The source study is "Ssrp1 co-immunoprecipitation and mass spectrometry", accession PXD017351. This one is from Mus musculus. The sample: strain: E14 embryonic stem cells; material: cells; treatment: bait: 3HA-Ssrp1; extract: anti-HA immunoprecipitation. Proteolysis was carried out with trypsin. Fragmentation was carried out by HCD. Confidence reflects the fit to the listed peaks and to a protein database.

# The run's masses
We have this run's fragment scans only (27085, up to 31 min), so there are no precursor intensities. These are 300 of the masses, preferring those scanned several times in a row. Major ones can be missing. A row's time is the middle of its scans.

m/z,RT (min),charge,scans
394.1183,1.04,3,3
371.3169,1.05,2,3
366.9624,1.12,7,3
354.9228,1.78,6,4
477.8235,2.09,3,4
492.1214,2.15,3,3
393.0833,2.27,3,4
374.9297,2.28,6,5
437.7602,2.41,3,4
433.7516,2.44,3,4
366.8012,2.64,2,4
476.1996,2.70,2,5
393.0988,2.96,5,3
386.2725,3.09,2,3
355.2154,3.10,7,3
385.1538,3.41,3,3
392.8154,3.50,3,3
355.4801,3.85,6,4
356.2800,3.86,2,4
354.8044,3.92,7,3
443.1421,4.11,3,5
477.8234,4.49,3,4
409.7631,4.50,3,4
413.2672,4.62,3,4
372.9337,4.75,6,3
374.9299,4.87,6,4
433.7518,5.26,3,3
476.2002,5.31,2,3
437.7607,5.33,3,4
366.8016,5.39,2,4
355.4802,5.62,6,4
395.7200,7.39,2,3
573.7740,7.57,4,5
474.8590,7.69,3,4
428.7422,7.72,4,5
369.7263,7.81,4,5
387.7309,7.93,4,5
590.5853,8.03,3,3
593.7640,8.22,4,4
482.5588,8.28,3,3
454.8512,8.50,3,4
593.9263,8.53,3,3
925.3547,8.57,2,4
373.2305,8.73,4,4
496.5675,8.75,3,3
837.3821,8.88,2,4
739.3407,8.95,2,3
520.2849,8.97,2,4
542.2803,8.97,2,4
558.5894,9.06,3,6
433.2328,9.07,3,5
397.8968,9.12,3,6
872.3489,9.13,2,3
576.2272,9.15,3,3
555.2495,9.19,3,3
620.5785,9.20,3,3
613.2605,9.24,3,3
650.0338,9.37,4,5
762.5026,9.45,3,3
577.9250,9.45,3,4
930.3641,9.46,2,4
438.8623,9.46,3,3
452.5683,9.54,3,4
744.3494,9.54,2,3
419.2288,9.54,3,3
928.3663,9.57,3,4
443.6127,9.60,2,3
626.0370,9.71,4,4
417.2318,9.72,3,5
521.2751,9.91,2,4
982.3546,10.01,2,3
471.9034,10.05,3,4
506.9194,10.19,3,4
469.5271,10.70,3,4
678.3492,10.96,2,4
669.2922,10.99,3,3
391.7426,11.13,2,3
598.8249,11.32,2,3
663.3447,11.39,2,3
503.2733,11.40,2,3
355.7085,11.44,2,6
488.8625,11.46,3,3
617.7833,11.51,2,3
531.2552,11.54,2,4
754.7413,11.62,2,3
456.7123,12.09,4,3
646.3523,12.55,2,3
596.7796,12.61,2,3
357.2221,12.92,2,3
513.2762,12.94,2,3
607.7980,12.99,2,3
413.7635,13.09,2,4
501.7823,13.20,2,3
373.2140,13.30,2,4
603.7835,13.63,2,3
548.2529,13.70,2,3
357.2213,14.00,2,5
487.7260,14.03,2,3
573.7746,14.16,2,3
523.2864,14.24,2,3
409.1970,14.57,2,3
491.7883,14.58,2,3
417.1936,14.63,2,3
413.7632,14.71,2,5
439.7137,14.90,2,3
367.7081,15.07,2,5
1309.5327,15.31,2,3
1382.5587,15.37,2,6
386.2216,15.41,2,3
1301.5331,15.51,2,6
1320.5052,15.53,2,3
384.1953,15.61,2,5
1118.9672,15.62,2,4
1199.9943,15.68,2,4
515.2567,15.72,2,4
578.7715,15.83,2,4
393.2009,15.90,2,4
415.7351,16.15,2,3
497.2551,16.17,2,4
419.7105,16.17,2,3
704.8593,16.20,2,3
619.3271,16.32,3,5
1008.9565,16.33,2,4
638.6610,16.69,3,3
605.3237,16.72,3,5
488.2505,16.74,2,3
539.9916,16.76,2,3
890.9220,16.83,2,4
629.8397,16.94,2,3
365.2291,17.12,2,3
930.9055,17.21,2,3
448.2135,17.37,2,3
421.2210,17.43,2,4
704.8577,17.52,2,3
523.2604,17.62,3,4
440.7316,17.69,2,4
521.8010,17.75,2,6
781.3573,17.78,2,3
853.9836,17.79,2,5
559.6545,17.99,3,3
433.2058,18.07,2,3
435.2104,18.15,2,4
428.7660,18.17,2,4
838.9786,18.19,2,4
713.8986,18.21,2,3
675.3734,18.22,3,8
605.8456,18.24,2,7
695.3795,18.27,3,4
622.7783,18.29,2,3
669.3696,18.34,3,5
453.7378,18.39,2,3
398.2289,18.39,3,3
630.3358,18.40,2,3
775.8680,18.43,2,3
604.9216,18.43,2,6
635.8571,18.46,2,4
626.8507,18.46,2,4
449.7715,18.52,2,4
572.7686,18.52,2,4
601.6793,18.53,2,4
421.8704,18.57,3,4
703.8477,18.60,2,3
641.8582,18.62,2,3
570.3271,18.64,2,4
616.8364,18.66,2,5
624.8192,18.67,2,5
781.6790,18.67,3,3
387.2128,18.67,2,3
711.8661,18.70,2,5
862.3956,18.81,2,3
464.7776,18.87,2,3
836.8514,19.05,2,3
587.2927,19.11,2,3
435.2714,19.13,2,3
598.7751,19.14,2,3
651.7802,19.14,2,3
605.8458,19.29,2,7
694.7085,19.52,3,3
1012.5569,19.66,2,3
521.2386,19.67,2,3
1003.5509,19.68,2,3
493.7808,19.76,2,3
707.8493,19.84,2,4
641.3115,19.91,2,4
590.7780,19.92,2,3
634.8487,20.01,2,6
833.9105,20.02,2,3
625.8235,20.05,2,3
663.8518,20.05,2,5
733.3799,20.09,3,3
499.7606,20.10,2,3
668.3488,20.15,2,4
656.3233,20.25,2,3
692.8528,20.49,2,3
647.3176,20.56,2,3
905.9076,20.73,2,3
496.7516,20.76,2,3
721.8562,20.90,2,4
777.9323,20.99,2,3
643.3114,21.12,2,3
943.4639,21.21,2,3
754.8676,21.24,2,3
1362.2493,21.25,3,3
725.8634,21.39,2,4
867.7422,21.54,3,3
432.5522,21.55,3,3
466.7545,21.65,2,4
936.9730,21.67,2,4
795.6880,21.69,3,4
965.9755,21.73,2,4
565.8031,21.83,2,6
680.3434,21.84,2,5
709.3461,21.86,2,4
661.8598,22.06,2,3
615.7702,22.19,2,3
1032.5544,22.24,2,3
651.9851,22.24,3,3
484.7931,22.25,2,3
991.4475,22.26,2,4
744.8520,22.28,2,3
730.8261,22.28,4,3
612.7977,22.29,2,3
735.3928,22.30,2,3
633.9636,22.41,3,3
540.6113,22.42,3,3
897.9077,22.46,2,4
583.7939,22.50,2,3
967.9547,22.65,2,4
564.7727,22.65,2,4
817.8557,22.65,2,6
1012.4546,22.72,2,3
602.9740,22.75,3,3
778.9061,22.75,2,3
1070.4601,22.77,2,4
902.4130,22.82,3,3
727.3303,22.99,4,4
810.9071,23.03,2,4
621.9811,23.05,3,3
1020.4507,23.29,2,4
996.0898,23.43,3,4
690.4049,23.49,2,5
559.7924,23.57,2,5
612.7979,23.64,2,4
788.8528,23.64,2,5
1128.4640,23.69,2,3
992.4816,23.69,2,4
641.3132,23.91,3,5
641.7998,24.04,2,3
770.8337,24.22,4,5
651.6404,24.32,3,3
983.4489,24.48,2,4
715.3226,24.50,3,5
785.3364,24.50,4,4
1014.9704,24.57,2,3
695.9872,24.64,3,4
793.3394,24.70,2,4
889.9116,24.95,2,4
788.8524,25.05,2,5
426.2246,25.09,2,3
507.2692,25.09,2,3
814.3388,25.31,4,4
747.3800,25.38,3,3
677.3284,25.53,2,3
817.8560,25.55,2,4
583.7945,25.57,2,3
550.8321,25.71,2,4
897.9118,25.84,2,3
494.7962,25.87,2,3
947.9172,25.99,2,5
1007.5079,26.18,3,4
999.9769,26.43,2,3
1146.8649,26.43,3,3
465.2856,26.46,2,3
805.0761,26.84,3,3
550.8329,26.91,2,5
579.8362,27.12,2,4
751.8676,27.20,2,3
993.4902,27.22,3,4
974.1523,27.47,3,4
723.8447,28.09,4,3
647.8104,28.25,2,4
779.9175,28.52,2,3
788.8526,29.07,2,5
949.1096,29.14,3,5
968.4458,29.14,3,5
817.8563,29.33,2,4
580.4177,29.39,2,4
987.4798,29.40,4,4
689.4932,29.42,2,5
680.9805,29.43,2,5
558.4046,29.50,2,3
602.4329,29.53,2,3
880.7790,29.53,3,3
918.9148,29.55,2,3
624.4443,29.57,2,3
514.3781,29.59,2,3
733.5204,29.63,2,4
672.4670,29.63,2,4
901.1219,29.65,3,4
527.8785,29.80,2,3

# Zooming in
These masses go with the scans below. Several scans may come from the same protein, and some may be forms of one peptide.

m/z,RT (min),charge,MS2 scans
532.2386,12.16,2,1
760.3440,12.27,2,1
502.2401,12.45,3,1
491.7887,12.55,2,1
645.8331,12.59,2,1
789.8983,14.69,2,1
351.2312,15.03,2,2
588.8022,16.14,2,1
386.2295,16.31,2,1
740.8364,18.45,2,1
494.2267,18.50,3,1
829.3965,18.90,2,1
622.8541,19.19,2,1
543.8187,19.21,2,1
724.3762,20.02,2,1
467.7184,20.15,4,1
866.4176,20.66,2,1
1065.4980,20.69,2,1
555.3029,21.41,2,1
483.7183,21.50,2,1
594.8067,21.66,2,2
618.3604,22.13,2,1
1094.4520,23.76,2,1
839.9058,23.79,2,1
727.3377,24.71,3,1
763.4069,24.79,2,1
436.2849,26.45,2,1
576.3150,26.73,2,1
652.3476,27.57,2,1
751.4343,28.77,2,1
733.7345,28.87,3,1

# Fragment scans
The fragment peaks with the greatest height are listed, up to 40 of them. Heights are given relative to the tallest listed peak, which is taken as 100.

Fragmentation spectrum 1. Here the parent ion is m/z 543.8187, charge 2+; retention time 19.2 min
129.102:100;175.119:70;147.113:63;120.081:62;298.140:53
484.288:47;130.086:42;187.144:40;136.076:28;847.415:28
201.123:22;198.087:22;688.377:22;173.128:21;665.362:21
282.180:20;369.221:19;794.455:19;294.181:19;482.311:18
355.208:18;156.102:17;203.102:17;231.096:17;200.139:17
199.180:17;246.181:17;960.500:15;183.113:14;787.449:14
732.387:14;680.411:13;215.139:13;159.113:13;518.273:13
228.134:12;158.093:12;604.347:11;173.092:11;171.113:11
Matched peaks:
129.102  y1-H2O
130.086  y1-NH3
136.076  imm(Y)
147.113  y1
173.128  a2
183.113  b2-H2O
200.139  y2-H2O
201.123  b2
282.180  b3-H2O
355.208  y3
518.273  y4
688.377  y6
787.449  y7
Putative peptide: LSVVAVYHAK (confidence 99%)
Protein: Complement C3 (C3, P01027)

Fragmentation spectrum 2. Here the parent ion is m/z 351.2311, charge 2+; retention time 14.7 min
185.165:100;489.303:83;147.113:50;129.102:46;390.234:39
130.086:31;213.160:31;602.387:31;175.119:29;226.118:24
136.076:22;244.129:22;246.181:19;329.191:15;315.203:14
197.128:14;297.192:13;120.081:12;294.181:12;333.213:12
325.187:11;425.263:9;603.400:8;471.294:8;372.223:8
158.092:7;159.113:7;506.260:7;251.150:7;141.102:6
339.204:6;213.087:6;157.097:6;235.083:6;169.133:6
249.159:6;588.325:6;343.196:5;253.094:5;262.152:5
Matched peaks:
129.102  y1-H2O
130.086  y1-NH3
147.113  y1
157.097  int(VG)
185.165  a2
213.160  b2
226.118  int(VGS-H2O)
244.129  int(VGS)
246.181  y2
315.203  y3-H2O
333.213  y3
343.196  int(VGSV)
372.223  y4-H2O
390.234  y4
471.294  y5-H2O
489.303  y5
602.387  y6
Putative peptide: VLVGSVK (confidence 99%)
Protein: Pleckstrin homology domain-containing family A member 7 (Plekha7, Q3UIL6) (or a close relative)

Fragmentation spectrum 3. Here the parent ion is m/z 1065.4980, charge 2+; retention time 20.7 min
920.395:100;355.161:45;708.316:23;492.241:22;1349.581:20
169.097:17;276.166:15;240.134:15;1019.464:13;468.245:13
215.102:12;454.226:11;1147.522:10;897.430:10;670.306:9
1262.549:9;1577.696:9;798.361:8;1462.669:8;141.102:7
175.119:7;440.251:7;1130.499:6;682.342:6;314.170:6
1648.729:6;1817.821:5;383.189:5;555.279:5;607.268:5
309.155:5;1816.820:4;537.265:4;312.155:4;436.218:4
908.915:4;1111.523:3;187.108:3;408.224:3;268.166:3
Matched peaks:
141.102  int(PA-CO)
169.097  int(PA)
175.119  y1
187.108  a2
215.102  b2
240.134  int(PAA)
268.166  int(VPA)
276.166  y2
312.155  int(DVP)
314.170  b3
355.161  int(PAAD)
468.245  int(PAADL)
492.241  y4
555.279  int(PAADLS)
607.268  y5
708.316  y6
908.915  y17++
920.395  y8
1019.464  y9
1111.523  b11
1130.499  y10-NH3
1147.522  y10
1262.549  y11
1349.581  y12
1462.669  y13
1577.696  y14
1648.729  y15
1816.820  y17
1817.821  y17 isotope
Putative peptide: VDVPAADLSDQVPDTDSETR (confidence 99%)
Protein: Complement C3 (C3, P01027)

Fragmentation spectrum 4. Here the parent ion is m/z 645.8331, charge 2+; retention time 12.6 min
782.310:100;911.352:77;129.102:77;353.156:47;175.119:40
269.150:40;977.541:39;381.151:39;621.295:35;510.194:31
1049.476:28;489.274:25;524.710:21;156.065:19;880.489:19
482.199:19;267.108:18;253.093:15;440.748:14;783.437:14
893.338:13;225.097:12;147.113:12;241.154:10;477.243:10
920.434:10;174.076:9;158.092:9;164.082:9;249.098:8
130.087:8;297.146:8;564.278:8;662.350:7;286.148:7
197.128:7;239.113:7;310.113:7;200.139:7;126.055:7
Matched peaks:
158.092  y1-NH3
175.119  y1
662.350  y6
920.434  y8
1049.476  y9
Putative peptide: IKEEETLSEGR (confidence 50%) / KEELTKEEER (confidence 40%) / something unlisted (confidence 10%)
More than one peptide fits the precursor and some of the fragments.
Protein: DNA repair protein complementing XP-C cells homolog (Xpc, P51612), if the peptide is right

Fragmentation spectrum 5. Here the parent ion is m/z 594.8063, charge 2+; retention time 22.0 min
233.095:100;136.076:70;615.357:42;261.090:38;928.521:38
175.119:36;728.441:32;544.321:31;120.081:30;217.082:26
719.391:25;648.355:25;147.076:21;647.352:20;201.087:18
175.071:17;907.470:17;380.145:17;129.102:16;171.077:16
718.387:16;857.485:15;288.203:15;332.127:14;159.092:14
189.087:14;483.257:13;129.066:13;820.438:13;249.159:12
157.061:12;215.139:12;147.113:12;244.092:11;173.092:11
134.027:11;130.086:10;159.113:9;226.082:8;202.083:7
Matched peaks:
129.066  int(AG)
134.027  a1
173.092  int(AE-CO)
175.119  y1
201.087  int(AE)
233.095  a2
261.090  b2
288.203  y2
332.127  b3
544.321  y5
615.357  y6
728.441  y7
857.485  y8
928.521  y9
Putative peptide: C[+58.0055]VAELAGQALR (confidence 90%)
Protein: Embryonal Fyn-associated substrate (Efs, Q64355)

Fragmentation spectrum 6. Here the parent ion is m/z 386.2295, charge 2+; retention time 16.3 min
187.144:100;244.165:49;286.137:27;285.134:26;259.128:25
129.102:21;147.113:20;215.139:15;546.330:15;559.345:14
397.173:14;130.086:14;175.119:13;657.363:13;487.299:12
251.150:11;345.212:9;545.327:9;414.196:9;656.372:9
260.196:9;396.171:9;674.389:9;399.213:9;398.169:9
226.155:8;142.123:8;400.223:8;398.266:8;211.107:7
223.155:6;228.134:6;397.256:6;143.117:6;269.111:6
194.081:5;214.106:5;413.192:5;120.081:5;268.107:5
Matched peaks: no ion series assigned
Putative peptide: no peptide assigned

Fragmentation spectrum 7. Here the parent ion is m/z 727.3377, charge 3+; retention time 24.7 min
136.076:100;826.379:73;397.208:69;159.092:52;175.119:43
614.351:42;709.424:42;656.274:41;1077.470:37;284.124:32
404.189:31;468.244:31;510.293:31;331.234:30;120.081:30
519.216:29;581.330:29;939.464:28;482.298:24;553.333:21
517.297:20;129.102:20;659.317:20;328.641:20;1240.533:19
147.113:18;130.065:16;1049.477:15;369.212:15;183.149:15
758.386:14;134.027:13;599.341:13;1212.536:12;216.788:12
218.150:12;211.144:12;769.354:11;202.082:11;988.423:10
Matched peaks:
136.076  imm(Y)
175.119  y1
328.641  y5++
404.189  y3
519.216  y4
656.274  y5
659.317  b5
758.386  b6
769.354  y6
826.379  y7
939.464  y8
988.423  b8-H2O
1049.477  a9
1077.470  b9
1212.536  a10
1240.533  b10
Putative peptide: LRVC[+58.0055]EVC[+58.0055]SAYLGLHDNDR with an M+1 precursor (confidence 90%)
Protein: Putative RNA-binding protein Luc7-like 2 (Luc7l2, Q7TNC4) (or a close relative)

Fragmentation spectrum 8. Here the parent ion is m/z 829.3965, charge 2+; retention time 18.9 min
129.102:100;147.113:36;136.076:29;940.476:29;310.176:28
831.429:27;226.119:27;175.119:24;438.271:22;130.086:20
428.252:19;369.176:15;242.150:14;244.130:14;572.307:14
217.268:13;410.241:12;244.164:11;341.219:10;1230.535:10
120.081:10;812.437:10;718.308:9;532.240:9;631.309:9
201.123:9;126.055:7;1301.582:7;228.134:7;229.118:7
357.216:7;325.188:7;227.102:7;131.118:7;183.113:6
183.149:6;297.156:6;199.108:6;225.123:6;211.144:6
Matched peaks:
129.102  y1-H2O
130.086  y1-NH3
136.076  imm(Y)
147.113  y1
201.123  a2
229.118  b2
310.176  y2
357.216  b3
369.176  int(PGVD)
410.241  b4-H2O
428.252  b4
532.240  int(PGVDY)
572.307  y4
631.309  int(PGVDYV)
718.308  b6
940.476  y8
1230.535  y10
1301.582  y11
Putative peptide: LDKAC[+58.0055]EPGVDYVYK (confidence 90%)
Protein: Complement C3 (C3, P01027)

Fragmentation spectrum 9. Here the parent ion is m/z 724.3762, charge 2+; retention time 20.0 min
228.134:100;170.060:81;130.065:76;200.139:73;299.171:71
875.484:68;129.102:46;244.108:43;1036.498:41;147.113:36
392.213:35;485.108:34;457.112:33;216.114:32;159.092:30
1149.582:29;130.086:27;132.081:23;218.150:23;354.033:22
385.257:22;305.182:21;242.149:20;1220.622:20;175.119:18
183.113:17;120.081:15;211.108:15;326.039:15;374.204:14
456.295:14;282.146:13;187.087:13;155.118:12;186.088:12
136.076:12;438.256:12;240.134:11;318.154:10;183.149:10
Matched peaks:
175.119  y1
200.139  a2
211.108  b2-NH3
228.134  b2
282.146  b3-NH3
299.171  b3
385.257  y3
456.295  y4
875.484  y8
1036.498  y9
1149.582  y10
1220.622  y11
Putative peptide: NLALC[+58.0055]PANHAPLR (confidence 90%)
Protein: Catenin beta-1 (Ctnnb1, Q02248)

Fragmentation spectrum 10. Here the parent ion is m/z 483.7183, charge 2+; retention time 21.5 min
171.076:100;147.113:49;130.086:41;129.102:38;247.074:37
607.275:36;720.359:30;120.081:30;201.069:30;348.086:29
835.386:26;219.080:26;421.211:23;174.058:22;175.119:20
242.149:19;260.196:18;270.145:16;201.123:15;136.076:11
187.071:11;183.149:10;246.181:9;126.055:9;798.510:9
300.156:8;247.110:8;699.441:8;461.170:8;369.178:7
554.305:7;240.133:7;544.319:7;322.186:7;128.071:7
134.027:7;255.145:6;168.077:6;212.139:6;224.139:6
Matched peaks:
129.102  y1-H2O
130.086  y1-NH3
147.113  y1
219.080  a2
247.074  b2
260.196  y2
300.156  int(LGE)
348.086  int(GEC[+58.0055])
421.211  y3
461.170  int(LGEC[+58.0055])
607.275  y5
720.359  y6
835.386  y7
Putative peptide: MDLGEC[+58.0055]LK (confidence 90%)
Protein: Putative RNA-binding protein Luc7-like 2 (Luc7l2, Q7TNC4)

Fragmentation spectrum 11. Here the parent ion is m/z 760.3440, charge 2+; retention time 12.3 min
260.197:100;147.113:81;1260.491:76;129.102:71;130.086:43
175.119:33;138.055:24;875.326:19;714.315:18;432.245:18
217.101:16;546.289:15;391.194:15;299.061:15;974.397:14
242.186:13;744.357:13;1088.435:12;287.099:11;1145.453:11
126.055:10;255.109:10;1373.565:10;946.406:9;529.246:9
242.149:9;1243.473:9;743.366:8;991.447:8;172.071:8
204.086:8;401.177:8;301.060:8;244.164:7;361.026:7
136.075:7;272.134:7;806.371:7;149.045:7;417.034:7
Matched peaks:
129.102  y1-H2O
130.086  y1-NH3
147.113  y1
172.071  int(NG)
242.186  y2-H2O
255.109  b2-NH3
260.197  y2
272.134  b2
287.099  int(NGD)
401.177  b3
432.245  y4
546.289  y5
714.315  b6
806.371  y7
875.326  b7
946.406  a8
974.397  b8
991.447  y9
1088.435  b9
1145.453  b10
1243.473  b11-NH3
1260.491  b11
1373.565  b12
Putative peptide: DREQGQC[+58.0055]VNGDLK (confidence 90%)
Protein: Pleckstrin homology domain-containing family A member 7 (Plekha7, Q3UIL6)

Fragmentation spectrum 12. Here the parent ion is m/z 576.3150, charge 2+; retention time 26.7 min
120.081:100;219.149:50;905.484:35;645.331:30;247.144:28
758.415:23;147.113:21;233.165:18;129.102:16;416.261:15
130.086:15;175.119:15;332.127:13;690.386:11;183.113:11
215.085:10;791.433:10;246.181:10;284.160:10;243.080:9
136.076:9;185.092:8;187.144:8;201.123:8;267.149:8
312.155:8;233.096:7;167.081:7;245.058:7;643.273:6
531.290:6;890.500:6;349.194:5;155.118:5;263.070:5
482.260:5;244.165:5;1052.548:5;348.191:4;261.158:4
Matched peaks:
120.081  imm(F)
175.119  y1
219.149  a2
233.165  int(FI-CO)
247.144  b2
261.158  int(FI)
416.261  y3
531.290  y4
645.331  y5
758.415  y6
905.484  y7
1052.548  y8
Putative peptide: VFFINDQLR (confidence 99%)
Protein: Pleckstrin homology domain-containing family A member 7 (Plekha7, Q3UIL6)

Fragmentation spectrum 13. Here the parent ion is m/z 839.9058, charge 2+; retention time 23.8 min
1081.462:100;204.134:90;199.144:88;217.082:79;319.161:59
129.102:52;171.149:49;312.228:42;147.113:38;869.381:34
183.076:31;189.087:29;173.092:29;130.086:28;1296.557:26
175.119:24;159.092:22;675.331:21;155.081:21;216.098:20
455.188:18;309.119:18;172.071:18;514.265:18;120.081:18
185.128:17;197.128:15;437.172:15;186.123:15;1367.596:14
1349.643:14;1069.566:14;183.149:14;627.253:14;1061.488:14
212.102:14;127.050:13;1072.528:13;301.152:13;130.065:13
Matched peaks:
120.081  imm(F)
171.149  a2
175.119  y1
199.144  b2
312.228  b3
627.253  y5
869.381  y7
1081.462  y9
1296.557  y11
1367.596  y12
Putative peptide: VVLASQPDLEC[+58.0055]GFSR (confidence 90%)
Protein: Cleavage and polyadenylation specificity factor subunit 2 (Cpsf2, O35218)

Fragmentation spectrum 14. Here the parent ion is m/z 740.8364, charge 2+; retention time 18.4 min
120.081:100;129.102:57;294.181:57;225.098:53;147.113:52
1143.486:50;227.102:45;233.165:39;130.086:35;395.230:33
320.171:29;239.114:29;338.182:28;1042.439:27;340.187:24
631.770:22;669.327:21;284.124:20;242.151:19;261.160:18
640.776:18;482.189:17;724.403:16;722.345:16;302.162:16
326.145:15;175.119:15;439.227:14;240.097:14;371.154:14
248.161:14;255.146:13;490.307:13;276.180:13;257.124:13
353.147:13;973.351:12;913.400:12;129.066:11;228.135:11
Matched peaks:
120.081  imm(F)
129.102  y1-H2O
130.086  y1-NH3
147.113  y1
225.098  int(SH)
239.114  int(HT)
294.181  y2
320.171  b3-H2O
326.145  int(SHT)
338.182  b3
395.230  y3
439.227  b4
490.307  y4-H2O
631.770  y10-H2O++
640.776  y10++
669.327  y5
913.400  y7
973.351  b8
1042.439  y8
1143.486  y9
Putative peptide: ISHTEEDC[+58.0055]LTFK (confidence 90%)
Protein: Complement C3 (C3, P01027)

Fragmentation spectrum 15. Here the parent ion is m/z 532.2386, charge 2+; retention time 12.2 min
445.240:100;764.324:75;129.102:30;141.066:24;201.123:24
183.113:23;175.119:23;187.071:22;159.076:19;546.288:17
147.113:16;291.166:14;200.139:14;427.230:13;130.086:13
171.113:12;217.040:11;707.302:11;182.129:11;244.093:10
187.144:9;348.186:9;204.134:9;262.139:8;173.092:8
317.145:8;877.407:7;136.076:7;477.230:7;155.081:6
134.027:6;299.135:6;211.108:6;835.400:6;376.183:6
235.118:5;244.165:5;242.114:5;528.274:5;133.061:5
Matched peaks:
129.102  y1-H2O
130.086  y1-NH3
147.113  y1
155.081  int(PG)
159.076  a2
171.113  int(IG)
187.071  b2
204.134  y2
242.114  int(PGS)
291.166  y3
299.135  int(PGSG)
348.186  y4
427.230  y5-H2O
445.240  y5
528.274  y6-H2O
546.288  y6
707.302  y7
764.324  y8
877.407  y9
Putative peptide: ADIGC[+58.0055]TPGSGK (confidence 90%)
Protein: Complement C3 (C3, P01027)

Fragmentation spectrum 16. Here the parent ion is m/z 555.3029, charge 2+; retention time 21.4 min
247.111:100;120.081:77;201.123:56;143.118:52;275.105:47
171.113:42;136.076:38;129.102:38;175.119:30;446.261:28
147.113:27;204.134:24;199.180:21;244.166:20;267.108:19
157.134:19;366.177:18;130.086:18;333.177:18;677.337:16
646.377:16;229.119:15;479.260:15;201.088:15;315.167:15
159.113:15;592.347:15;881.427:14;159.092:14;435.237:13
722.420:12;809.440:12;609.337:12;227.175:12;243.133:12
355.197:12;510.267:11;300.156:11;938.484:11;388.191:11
Matched peaks:
129.102  y1-H2O
130.086  y1-NH3
147.113  y1
244.166  y2
247.111  a2
275.105  b2
355.197  y3-H2O
366.177  int(VHE)
388.191  b3
479.260  int(LVHE)
510.267  y4
609.337  y5
722.420  y6
Putative peptide: C[+58.0055]LLLVHEPK (confidence 90%)
Protein: Kinesin-like protein KIF2C (Kif2c, Q922S8)
Apparently also in the isolation window: VAEYSILEGK (2+), giving b2 171.113, y2 204.134, b3 300.156, y3 333.177, y4 446.261, y6 646.377, y7 809.440, y8 938.484

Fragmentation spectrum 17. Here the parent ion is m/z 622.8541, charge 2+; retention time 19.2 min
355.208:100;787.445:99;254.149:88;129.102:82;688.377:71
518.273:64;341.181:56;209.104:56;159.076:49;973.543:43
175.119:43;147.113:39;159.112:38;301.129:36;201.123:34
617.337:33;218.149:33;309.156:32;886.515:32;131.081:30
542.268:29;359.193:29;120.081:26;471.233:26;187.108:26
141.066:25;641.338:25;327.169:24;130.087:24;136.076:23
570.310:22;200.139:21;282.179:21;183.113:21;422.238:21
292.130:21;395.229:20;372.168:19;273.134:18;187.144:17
Against scan 1, this peptide measures about 158.07 Da heavier. Recurring here: that scan's y1, y3, y4, y6 and y7. Shifted by that mass: that scan's b2 to 359.193 (b4 here).
Matched peaks:
129.102  y1-H2O
130.087  y1-NH3
131.081  a2
136.076  imm(Y)
141.066  b2-H2O
147.113  y1
159.076  b2
159.112  int(SV-CO)
187.108  int(SV)
200.139  y2-H2O
201.123  y2-NH3
209.104  int(HA)
218.149  y2
254.149  b3-H2O
273.134  int(YH-CO)
301.129  int(YH)
341.181  b4-H2O
355.208  y3
359.193  b4
372.168  int(YHA)
471.233  int(AVYH)
518.273  y4
617.337  y5
688.377  y6
787.445  y7
886.515  y8
973.543  y9
Putative peptide: GTLSVVAVYHAK (confidence 99%)
Protein: Complement C3 (C3, P01027)

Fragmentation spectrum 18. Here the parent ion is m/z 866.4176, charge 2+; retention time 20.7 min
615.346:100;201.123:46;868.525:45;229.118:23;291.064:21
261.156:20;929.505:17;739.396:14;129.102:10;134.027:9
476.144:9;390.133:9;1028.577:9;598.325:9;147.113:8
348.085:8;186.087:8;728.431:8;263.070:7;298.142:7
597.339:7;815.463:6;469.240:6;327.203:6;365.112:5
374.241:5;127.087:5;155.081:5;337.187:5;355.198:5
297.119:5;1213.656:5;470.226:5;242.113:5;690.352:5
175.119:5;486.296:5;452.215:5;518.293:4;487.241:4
Matched peaks:
127.087  int(PG-CO)
129.102  y1-H2O
147.113  y1
155.081  int(PG)
186.087  int(GQ)
201.123  a2
229.118  b2
242.113  int(PGS)
261.156  y2
263.070  int(C[+58.0055]E-CO)
291.064  int(C[+58.0055]E)
348.085  int(C[+58.0055]EG)
355.198  int(SLPG)
374.241  y3
390.133  b3
469.240  int(PGSIN)
476.144  int(C[+58.0055]EGQ)
518.293  y5
597.339  y6-H2O
598.325  y6-NH3
615.346  y6
728.431  y7
815.463  y8
929.505  y9
1028.577  y10
1213.656  y12
Putative peptide: DIC[+58.0055]EGQVNSLPGSINK (confidence 90%)
Protein: Complement C3 (C3, P01027)

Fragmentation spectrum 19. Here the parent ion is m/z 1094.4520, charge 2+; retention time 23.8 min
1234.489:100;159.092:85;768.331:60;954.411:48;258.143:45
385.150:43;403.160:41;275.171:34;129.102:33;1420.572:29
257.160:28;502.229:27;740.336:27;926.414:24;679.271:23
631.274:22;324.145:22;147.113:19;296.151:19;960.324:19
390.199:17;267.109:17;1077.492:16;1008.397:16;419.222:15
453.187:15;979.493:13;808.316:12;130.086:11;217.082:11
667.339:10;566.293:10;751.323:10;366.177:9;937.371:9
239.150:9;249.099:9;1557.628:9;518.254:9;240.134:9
Matched peaks:
129.102  y1-H2O
130.086  y1-NH3
147.113  y1
159.092  imm(W)
217.082  b2
249.099  int(EH-H2O)
257.160  y2-H2O
258.143  y2-NH3
267.109  int(EH)
275.171  y2
296.151  int(HW-CO)
324.145  int(HW)
366.177  int(VEH)
385.150  b3-H2O
390.199  y3
403.160  b3
453.187  int(EHW)
502.229  b4
518.254  y4
631.274  b5
679.271  y5
740.336  a6
768.331  b6
808.316  y6
926.414  a7
954.411  b7
1008.397  y8
1234.489  y10
1420.572  y11
1557.628  y12
Putative peptide: DTWVEHWPEAEEC[+58.0055]QDQK (confidence 90%)
Protein: Complement C3 (C3, P01027)

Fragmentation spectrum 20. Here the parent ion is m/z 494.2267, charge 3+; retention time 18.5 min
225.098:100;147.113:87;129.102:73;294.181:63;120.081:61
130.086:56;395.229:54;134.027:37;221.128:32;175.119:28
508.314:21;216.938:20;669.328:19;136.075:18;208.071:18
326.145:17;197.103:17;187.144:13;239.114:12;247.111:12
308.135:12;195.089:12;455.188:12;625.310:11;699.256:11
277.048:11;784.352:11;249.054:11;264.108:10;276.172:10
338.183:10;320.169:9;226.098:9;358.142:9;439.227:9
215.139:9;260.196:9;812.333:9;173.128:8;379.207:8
Same neutral mass as scan 14, at another charge and at about the same time. Shared peaks include that scan's b3, b4, y1, y2, y3 and y5.
Matched peaks:
120.081  imm(F)
129.102  y1-H2O
130.086  y1-NH3
147.113  y1
173.128  a2
187.144  int(LT-CO)
197.103  int(SH-CO)
215.139  int(LT)
225.098  int(SH)
239.114  int(HT)
249.054  int(DC[+58.0055]-CO)
276.172  y2-H2O
277.048  int(DC[+58.0055])
294.181  y2
308.135  int(SHT-H2O)
320.169  b3-H2O
326.145  int(SHT)
338.183  b3
395.229  y3
439.227  b4
455.188  int(SHTE)
508.314  y4
669.328  y5
784.352  y6
812.333  b7
Putative peptide: ISHTEEDC[+58.0055]LTFK (confidence 90%)
Protein: Complement C3 (C3, P01027)

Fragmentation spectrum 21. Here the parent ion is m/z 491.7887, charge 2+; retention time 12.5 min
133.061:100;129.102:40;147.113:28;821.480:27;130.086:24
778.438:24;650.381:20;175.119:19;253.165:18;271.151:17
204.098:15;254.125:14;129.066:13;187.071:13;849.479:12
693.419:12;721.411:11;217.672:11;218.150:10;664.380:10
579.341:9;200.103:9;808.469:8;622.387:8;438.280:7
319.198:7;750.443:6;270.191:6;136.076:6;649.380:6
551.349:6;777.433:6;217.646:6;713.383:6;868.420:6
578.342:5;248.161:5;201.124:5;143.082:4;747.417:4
Matched peaks:
129.102  y1-H2O
130.086  y1-NH3
147.113  y1
201.124  y2-NH3
218.150  y2
253.165  b2-NH3
270.191  b2
319.198  y3
438.280  b4
664.380  b6
713.383  y7
747.417  b7-H2O
Putative peptide: IRPAPETAK (confidence 99%)
Protein: Complement C3 (C3, P01027)

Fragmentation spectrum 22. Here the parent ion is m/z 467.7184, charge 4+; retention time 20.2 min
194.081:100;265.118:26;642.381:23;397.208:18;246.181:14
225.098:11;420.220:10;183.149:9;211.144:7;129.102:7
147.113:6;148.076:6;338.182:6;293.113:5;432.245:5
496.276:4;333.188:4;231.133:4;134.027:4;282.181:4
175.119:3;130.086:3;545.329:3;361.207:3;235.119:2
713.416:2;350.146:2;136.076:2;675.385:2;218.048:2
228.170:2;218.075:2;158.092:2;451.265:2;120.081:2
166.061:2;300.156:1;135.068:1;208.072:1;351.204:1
Matched peaks:
158.092  y1-NH3
175.119  y1
225.098  b2
333.188  y3
338.182  b3
420.220  y4
451.265  b4
Putative peptide: SHLLNC[+58.0055]C[+58.0055]PHDVLSGTR (confidence 90%)
Protein: Putative RNA-binding protein Luc7-like 2 (Luc7l2, Q7TNC4)

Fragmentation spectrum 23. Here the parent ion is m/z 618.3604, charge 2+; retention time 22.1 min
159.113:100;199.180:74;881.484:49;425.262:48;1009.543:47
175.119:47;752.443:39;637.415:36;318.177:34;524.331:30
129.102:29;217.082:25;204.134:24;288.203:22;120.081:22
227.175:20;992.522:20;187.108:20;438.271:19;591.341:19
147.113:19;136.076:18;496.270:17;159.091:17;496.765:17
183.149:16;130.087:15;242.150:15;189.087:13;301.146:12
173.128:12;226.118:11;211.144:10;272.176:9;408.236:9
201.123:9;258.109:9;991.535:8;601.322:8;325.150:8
Matched peaks:
175.119  y1
199.180  a2
227.175  b2
242.150  int(LQ)
258.109  int(QE)
288.203  y2
408.236  y3-NH3
425.262  y3
496.270  y8-H2O++
496.765  y8-NH3++
524.331  y4
637.415  y5
752.443  y6
881.484  y7
991.535  y8-H2O
992.522  y8-NH3
1009.543  y8
Putative peptide: LLQEDLVHIR (confidence 99%)
Protein: Pleckstrin homology domain-containing family A member 7 (Plekha7, Q3UIL6)

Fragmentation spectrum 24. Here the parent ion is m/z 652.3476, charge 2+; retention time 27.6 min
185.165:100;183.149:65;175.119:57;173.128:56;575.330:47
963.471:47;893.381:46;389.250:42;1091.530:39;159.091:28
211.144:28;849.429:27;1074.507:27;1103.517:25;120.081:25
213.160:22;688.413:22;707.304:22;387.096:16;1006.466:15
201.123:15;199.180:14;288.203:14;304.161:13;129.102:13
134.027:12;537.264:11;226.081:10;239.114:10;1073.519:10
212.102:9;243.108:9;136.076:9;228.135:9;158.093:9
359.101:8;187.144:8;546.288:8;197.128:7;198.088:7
Matched peaks:
158.093  y1-NH3
159.091  imm(W)
175.119  y1
185.165  a2
213.160  b2
228.135  int(VQ)
243.108  int(QN)
288.203  y2
389.250  y3
537.264  y8-H2O++
575.330  y4
688.413  y5
849.429  y6
963.471  y7
1073.519  y8-H2O
1074.507  y8-NH3
1091.530  y8
Putative peptide: LVQNC[+58.0055]LWTLR (confidence 90%)
Protein: Catenin beta-1 (Ctnnb1, Q02248) (or a close relative)

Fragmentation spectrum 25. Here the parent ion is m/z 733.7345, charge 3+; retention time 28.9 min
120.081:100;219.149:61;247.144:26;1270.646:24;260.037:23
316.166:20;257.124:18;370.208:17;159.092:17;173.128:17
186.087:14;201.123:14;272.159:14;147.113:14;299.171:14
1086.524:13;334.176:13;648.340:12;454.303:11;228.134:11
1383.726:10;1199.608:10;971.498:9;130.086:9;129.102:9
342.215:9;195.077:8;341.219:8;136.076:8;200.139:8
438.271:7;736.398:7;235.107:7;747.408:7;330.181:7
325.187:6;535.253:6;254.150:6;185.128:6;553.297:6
Matched peaks:
120.081  imm(F)
129.102  y1-H2O
130.086  y1-NH3
147.113  y1
173.128  int(SL-CO)
185.128  int(LA)
186.087  int(AN)
200.139  int(NL-CO)
201.123  int(SL)
219.149  a2
228.134  int(NL)
235.107  int(FS)
247.144  b2
254.150  int(SLA-H2O)
257.124  int(AAN)
272.159  int(SLA)
299.171  int(ANL)
316.166  b3-H2O
334.176  b3
341.219  int(NLI)
370.208  int(LAAN)
535.253  y5
648.340  y6
747.408  y7
971.498  y9
1086.524  y10
1199.608  y11
1270.646  y12
1383.726  y13
Putative peptide: VFSLAANLIAIDSHVLC[+58.0055]GAVK (confidence 90%)
Protein: Complement C3 (C3, P01027)

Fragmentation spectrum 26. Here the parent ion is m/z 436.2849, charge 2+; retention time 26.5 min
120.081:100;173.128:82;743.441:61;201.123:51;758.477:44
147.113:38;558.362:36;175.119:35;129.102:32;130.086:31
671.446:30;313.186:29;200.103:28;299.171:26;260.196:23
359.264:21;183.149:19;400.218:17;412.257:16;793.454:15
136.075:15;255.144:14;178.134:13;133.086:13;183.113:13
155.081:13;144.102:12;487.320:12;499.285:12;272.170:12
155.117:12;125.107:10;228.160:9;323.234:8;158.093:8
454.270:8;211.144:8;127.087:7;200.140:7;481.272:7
Matched peaks:
129.102  y1-H2O
130.086  y1-NH3
147.113  y1
173.128  a2
183.113  b2-H2O
200.103  int(AQ)
201.123  b2
260.196  y2
299.171  int(AQV)
313.186  int(LAQ)
359.264  y3
400.218  int(SLAQ)
412.257  int(LAQV)
487.320  y4
558.362  y5
671.446  y6
758.477  y7
Putative peptide: LSLAQVLK (confidence 99%)
Protein: Aurora kinase C (Aurkc, O88445)

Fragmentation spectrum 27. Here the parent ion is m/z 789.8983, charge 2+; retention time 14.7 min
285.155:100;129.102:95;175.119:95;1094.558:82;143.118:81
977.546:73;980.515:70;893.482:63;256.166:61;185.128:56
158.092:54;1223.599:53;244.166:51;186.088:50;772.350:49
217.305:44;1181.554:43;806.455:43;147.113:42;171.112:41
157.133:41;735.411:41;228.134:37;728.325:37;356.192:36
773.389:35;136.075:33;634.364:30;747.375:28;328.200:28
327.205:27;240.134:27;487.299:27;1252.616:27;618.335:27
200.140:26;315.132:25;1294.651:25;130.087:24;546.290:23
Matched peaks:
129.102  y1-H2O
130.087  y1-NH3
143.118  a2
147.113  y1
158.092  int(NA-CO)
171.112  b2
186.088  int(NA)
200.140  int(LN-CO)
228.134  int(LN)
244.166  y2
285.155  b3
315.132  int(NAE)
328.200  a4
356.192  b4
487.299  y4
634.364  y5
735.411  y6
806.455  y7
893.482  y8
980.515  y9
1094.558  y10
1223.599  y11
Putative peptide: GLNAENSSATFSRPK (confidence 99%)
Protein: Pleckstrin homology domain-containing family A member 7 (Plekha7, Q3UIL6)

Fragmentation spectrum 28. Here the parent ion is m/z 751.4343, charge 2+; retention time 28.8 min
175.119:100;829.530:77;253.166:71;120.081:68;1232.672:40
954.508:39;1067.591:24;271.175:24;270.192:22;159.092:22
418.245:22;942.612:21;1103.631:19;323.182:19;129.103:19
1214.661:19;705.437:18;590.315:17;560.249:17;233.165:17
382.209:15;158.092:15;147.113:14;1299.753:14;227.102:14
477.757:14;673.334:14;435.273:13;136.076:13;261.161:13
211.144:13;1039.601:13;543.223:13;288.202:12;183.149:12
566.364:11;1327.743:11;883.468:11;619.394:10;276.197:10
Matched peaks:
120.081  imm(F)
158.092  y1-NH3
175.119  y1
183.149  int(LP-CO)
211.144  int(LP)
233.165  int(IF-CO)
253.166  b2-NH3
261.161  int(IF)
270.192  b2
271.175  y2-NH3
288.202  y2
382.209  b3-NH3
418.245  y3-NH3
435.273  y3
477.757  b8++
543.223  b4-NH3
560.249  b4
619.394  y5
673.334  b5
829.530  y7
883.468  b7
942.612  y8
954.508  b8
1039.601  a9
1067.591  b9
1103.631  y9
1214.661  b10
1232.672  y10
1299.753  a11
1327.743  b11
Putative peptide: LREC[+58.0055]LPLAIFLR (confidence 90%)
Protein: a variant or close relative of Small ribosomal subunit protein eS4 (Rps4x, P62702)

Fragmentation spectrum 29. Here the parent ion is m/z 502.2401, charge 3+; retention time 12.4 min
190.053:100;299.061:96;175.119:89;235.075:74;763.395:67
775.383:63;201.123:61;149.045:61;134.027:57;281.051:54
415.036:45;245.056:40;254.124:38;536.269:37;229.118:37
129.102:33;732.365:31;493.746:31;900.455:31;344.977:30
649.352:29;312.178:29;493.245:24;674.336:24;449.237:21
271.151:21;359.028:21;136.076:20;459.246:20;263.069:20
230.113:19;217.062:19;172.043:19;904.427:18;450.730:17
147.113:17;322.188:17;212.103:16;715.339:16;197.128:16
Matched peaks:
134.027  a1
175.119  y1
212.103  int(TAG-H2O)
230.113  int(TAG)
235.075  a2
245.056  b2-H2O
263.069  b2
312.178  y2
449.237  y3
450.730  y7++
536.269  y4
649.352  y5
763.395  y6
900.455  y7
Putative peptide: C[+58.0055]TAGTLHNLSHHR (confidence 90%)
Protein: Catenin beta-1 (Ctnnb1, Q02248)
Apparently also in the isolation window: VETSQHFR (2+), giving b2 229.118, y2 322.188, y3 459.246, y5 674.336, y6 775.383, y7 904.427

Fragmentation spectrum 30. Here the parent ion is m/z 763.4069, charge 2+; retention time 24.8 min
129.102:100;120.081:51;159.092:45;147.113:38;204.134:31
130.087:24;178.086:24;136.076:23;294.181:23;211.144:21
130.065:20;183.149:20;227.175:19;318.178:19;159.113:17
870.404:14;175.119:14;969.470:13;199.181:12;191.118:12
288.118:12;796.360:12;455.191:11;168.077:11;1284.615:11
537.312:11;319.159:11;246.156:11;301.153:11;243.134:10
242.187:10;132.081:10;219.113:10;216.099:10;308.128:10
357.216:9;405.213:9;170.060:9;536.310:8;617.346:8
Matched peaks:
120.081  imm(F)
129.102  y1-H2O
130.087  y1-NH3
147.113  y1
242.187  b2
308.128  y2
357.216  b3
455.191  y3
536.310  b10++
870.404  y7
969.470  y8
1284.615  y11
Putative peptide: LKDSLVSSLQFC[+58.0055]K (confidence 90%)
Protein: Cleavage and polyadenylation specificity factor subunit 2 (Cpsf2, O35218)

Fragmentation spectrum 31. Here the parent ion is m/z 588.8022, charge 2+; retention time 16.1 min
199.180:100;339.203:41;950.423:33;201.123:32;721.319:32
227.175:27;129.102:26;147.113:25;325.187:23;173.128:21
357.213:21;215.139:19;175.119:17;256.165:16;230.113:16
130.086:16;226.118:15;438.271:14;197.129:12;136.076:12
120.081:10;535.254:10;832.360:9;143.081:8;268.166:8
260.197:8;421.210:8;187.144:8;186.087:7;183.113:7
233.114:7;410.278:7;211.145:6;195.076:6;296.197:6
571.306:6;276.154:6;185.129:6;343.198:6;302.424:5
Matched peaks:
129.102  y1-H2O
130.086  y1-NH3
147.113  y1
186.087  int(QG)
187.144  int(IT-CO)
197.129  int(IT-H2O)
199.180  a2
215.139  int(IT)
227.175  b2
230.113  int(TQ)
260.197  y2
325.187  int(ITQ-H2O)
343.198  int(ITQ)
421.210  y3
438.271  b4-H2O
535.254  y4
721.319  y6
950.423  y8
Putative peptide: LITQGENC[+58.0055]IK (confidence 90%)
Protein: Complement C3 (C3, P01027)

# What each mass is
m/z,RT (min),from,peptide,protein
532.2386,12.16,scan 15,ADIGC[+58.0055]TPGSGK,C3
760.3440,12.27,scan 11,DREQGQC[+58.0055]VNGDLK,Plekha7
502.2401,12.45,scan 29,C[+58.0055]TAGTLHNLSHHR,Ctnnb1
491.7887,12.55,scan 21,IRPAPETAK,C3
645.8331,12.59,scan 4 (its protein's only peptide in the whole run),IKEEETLSEGR (only a guess),"Xpc, if the peptide is right (rests on one peptide)"
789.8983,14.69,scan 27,GLNAENSSATFSRPK,Plekha7
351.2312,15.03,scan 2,VLVGSVK,Plekha7 (or a close relative)
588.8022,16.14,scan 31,LITQGENC[+58.0055]IK,C3
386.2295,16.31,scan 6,unknown,-
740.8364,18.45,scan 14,ISHTEEDC[+58.0055]LTFK,C3
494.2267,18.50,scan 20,ISHTEEDC[+58.0055]LTFK,C3
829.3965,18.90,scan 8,LDKAC[+58.0055]EPGVDYVYK,C3
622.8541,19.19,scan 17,GTLSVVAVYHAK,C3
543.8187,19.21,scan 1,LSVVAVYHAK,C3
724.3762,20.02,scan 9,NLALC[+58.0055]PANHAPLR,Ctnnb1
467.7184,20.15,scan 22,SHLLNC[+58.0055]C[+58.0055]PHDVLSGTR,Luc7l2
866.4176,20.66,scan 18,DIC[+58.0055]EGQVNSLPGSINK,C3
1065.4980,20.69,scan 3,VDVPAADLSDQVPDTDSETR,C3
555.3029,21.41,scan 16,C[+58.0055]LLLVHEPK,Kif2c
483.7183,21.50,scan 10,MDLGEC[+58.0055]LK,Luc7l2
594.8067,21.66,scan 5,C[+58.0055]VAELAGQALR,Efs
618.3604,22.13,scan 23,LLQEDLVHIR,Plekha7
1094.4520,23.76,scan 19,DTWVEHWPEAEEC[+58.0055]QDQK,C3
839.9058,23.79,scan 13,VVLASQPDLEC[+58.0055]GFSR,Cpsf2
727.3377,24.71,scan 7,LRVC[+58.0055]EVC[+58.0055]SAYLGLHDNDR with an M+1 precursor,Luc7l2 (or a close relative)
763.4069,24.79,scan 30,LKDSLVSSLQFC[+58.0055]K,Cpsf2
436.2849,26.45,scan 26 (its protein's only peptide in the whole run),LSLAQVLK,Aurkc (rests on one peptide)
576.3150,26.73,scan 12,VFFINDQLR,Plekha7
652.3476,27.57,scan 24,LVQNC[+58.0055]LWTLR,Ctnnb1 (or a close relative)
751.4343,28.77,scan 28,LREC[+58.0055]LPLAIFLR,a variant or close relative of Rps4x
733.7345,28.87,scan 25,VFSLAANLIAIDSHVLC[+58.0055]GAVK,C3

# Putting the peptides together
- Scans 1, 3, 8, 14, 15, 17, 18, 19, 20, 21, 25 and 31: 11 peptides of Complement C3 (C3, P01027). These scans cover residues 622-632, 713-722, 960-979, 1085-1105, 1156-1171, 1340-1351, 1367-1375, 1451-1462, 1533-1546 and 1625-1641 of its 1663 residues.
- Scans 2, 11, 12, 23 and 27: 5 peptides of Pleckstrin homology domain-containing family A member 7 (Plekha7, Q3UIL6). These scans cover residues 24-32, 749-758, 828-834, 963-975 and 1038-1052 of its 1118 residues. 1 of the peptides could also come from a close relative.
- Scans 7, 10 and 22: 3 peptides of Putative RNA-binding protein Luc7-like 2 (Luc7l2, Q7TNC4). These scans cover residues 38-61 and 187-204 of its 392 residues. 1 of the peptides could also come from a close relative.
- Scans 9, 24 and 29: 3 peptides of Catenin beta-1 (Ctnnb1, Q02248). These scans cover residues 213-225, 377-386 and 516-528 of its 781 residues. 1 of the peptides could also come from a close relative.
- Scans 13 and 30: 2 peptides of Cleavage and polyadenylation specificity factor subunit 2 (Cpsf2, O35218). These scans cover residues 325-339 and 610-622 of its 782 residues.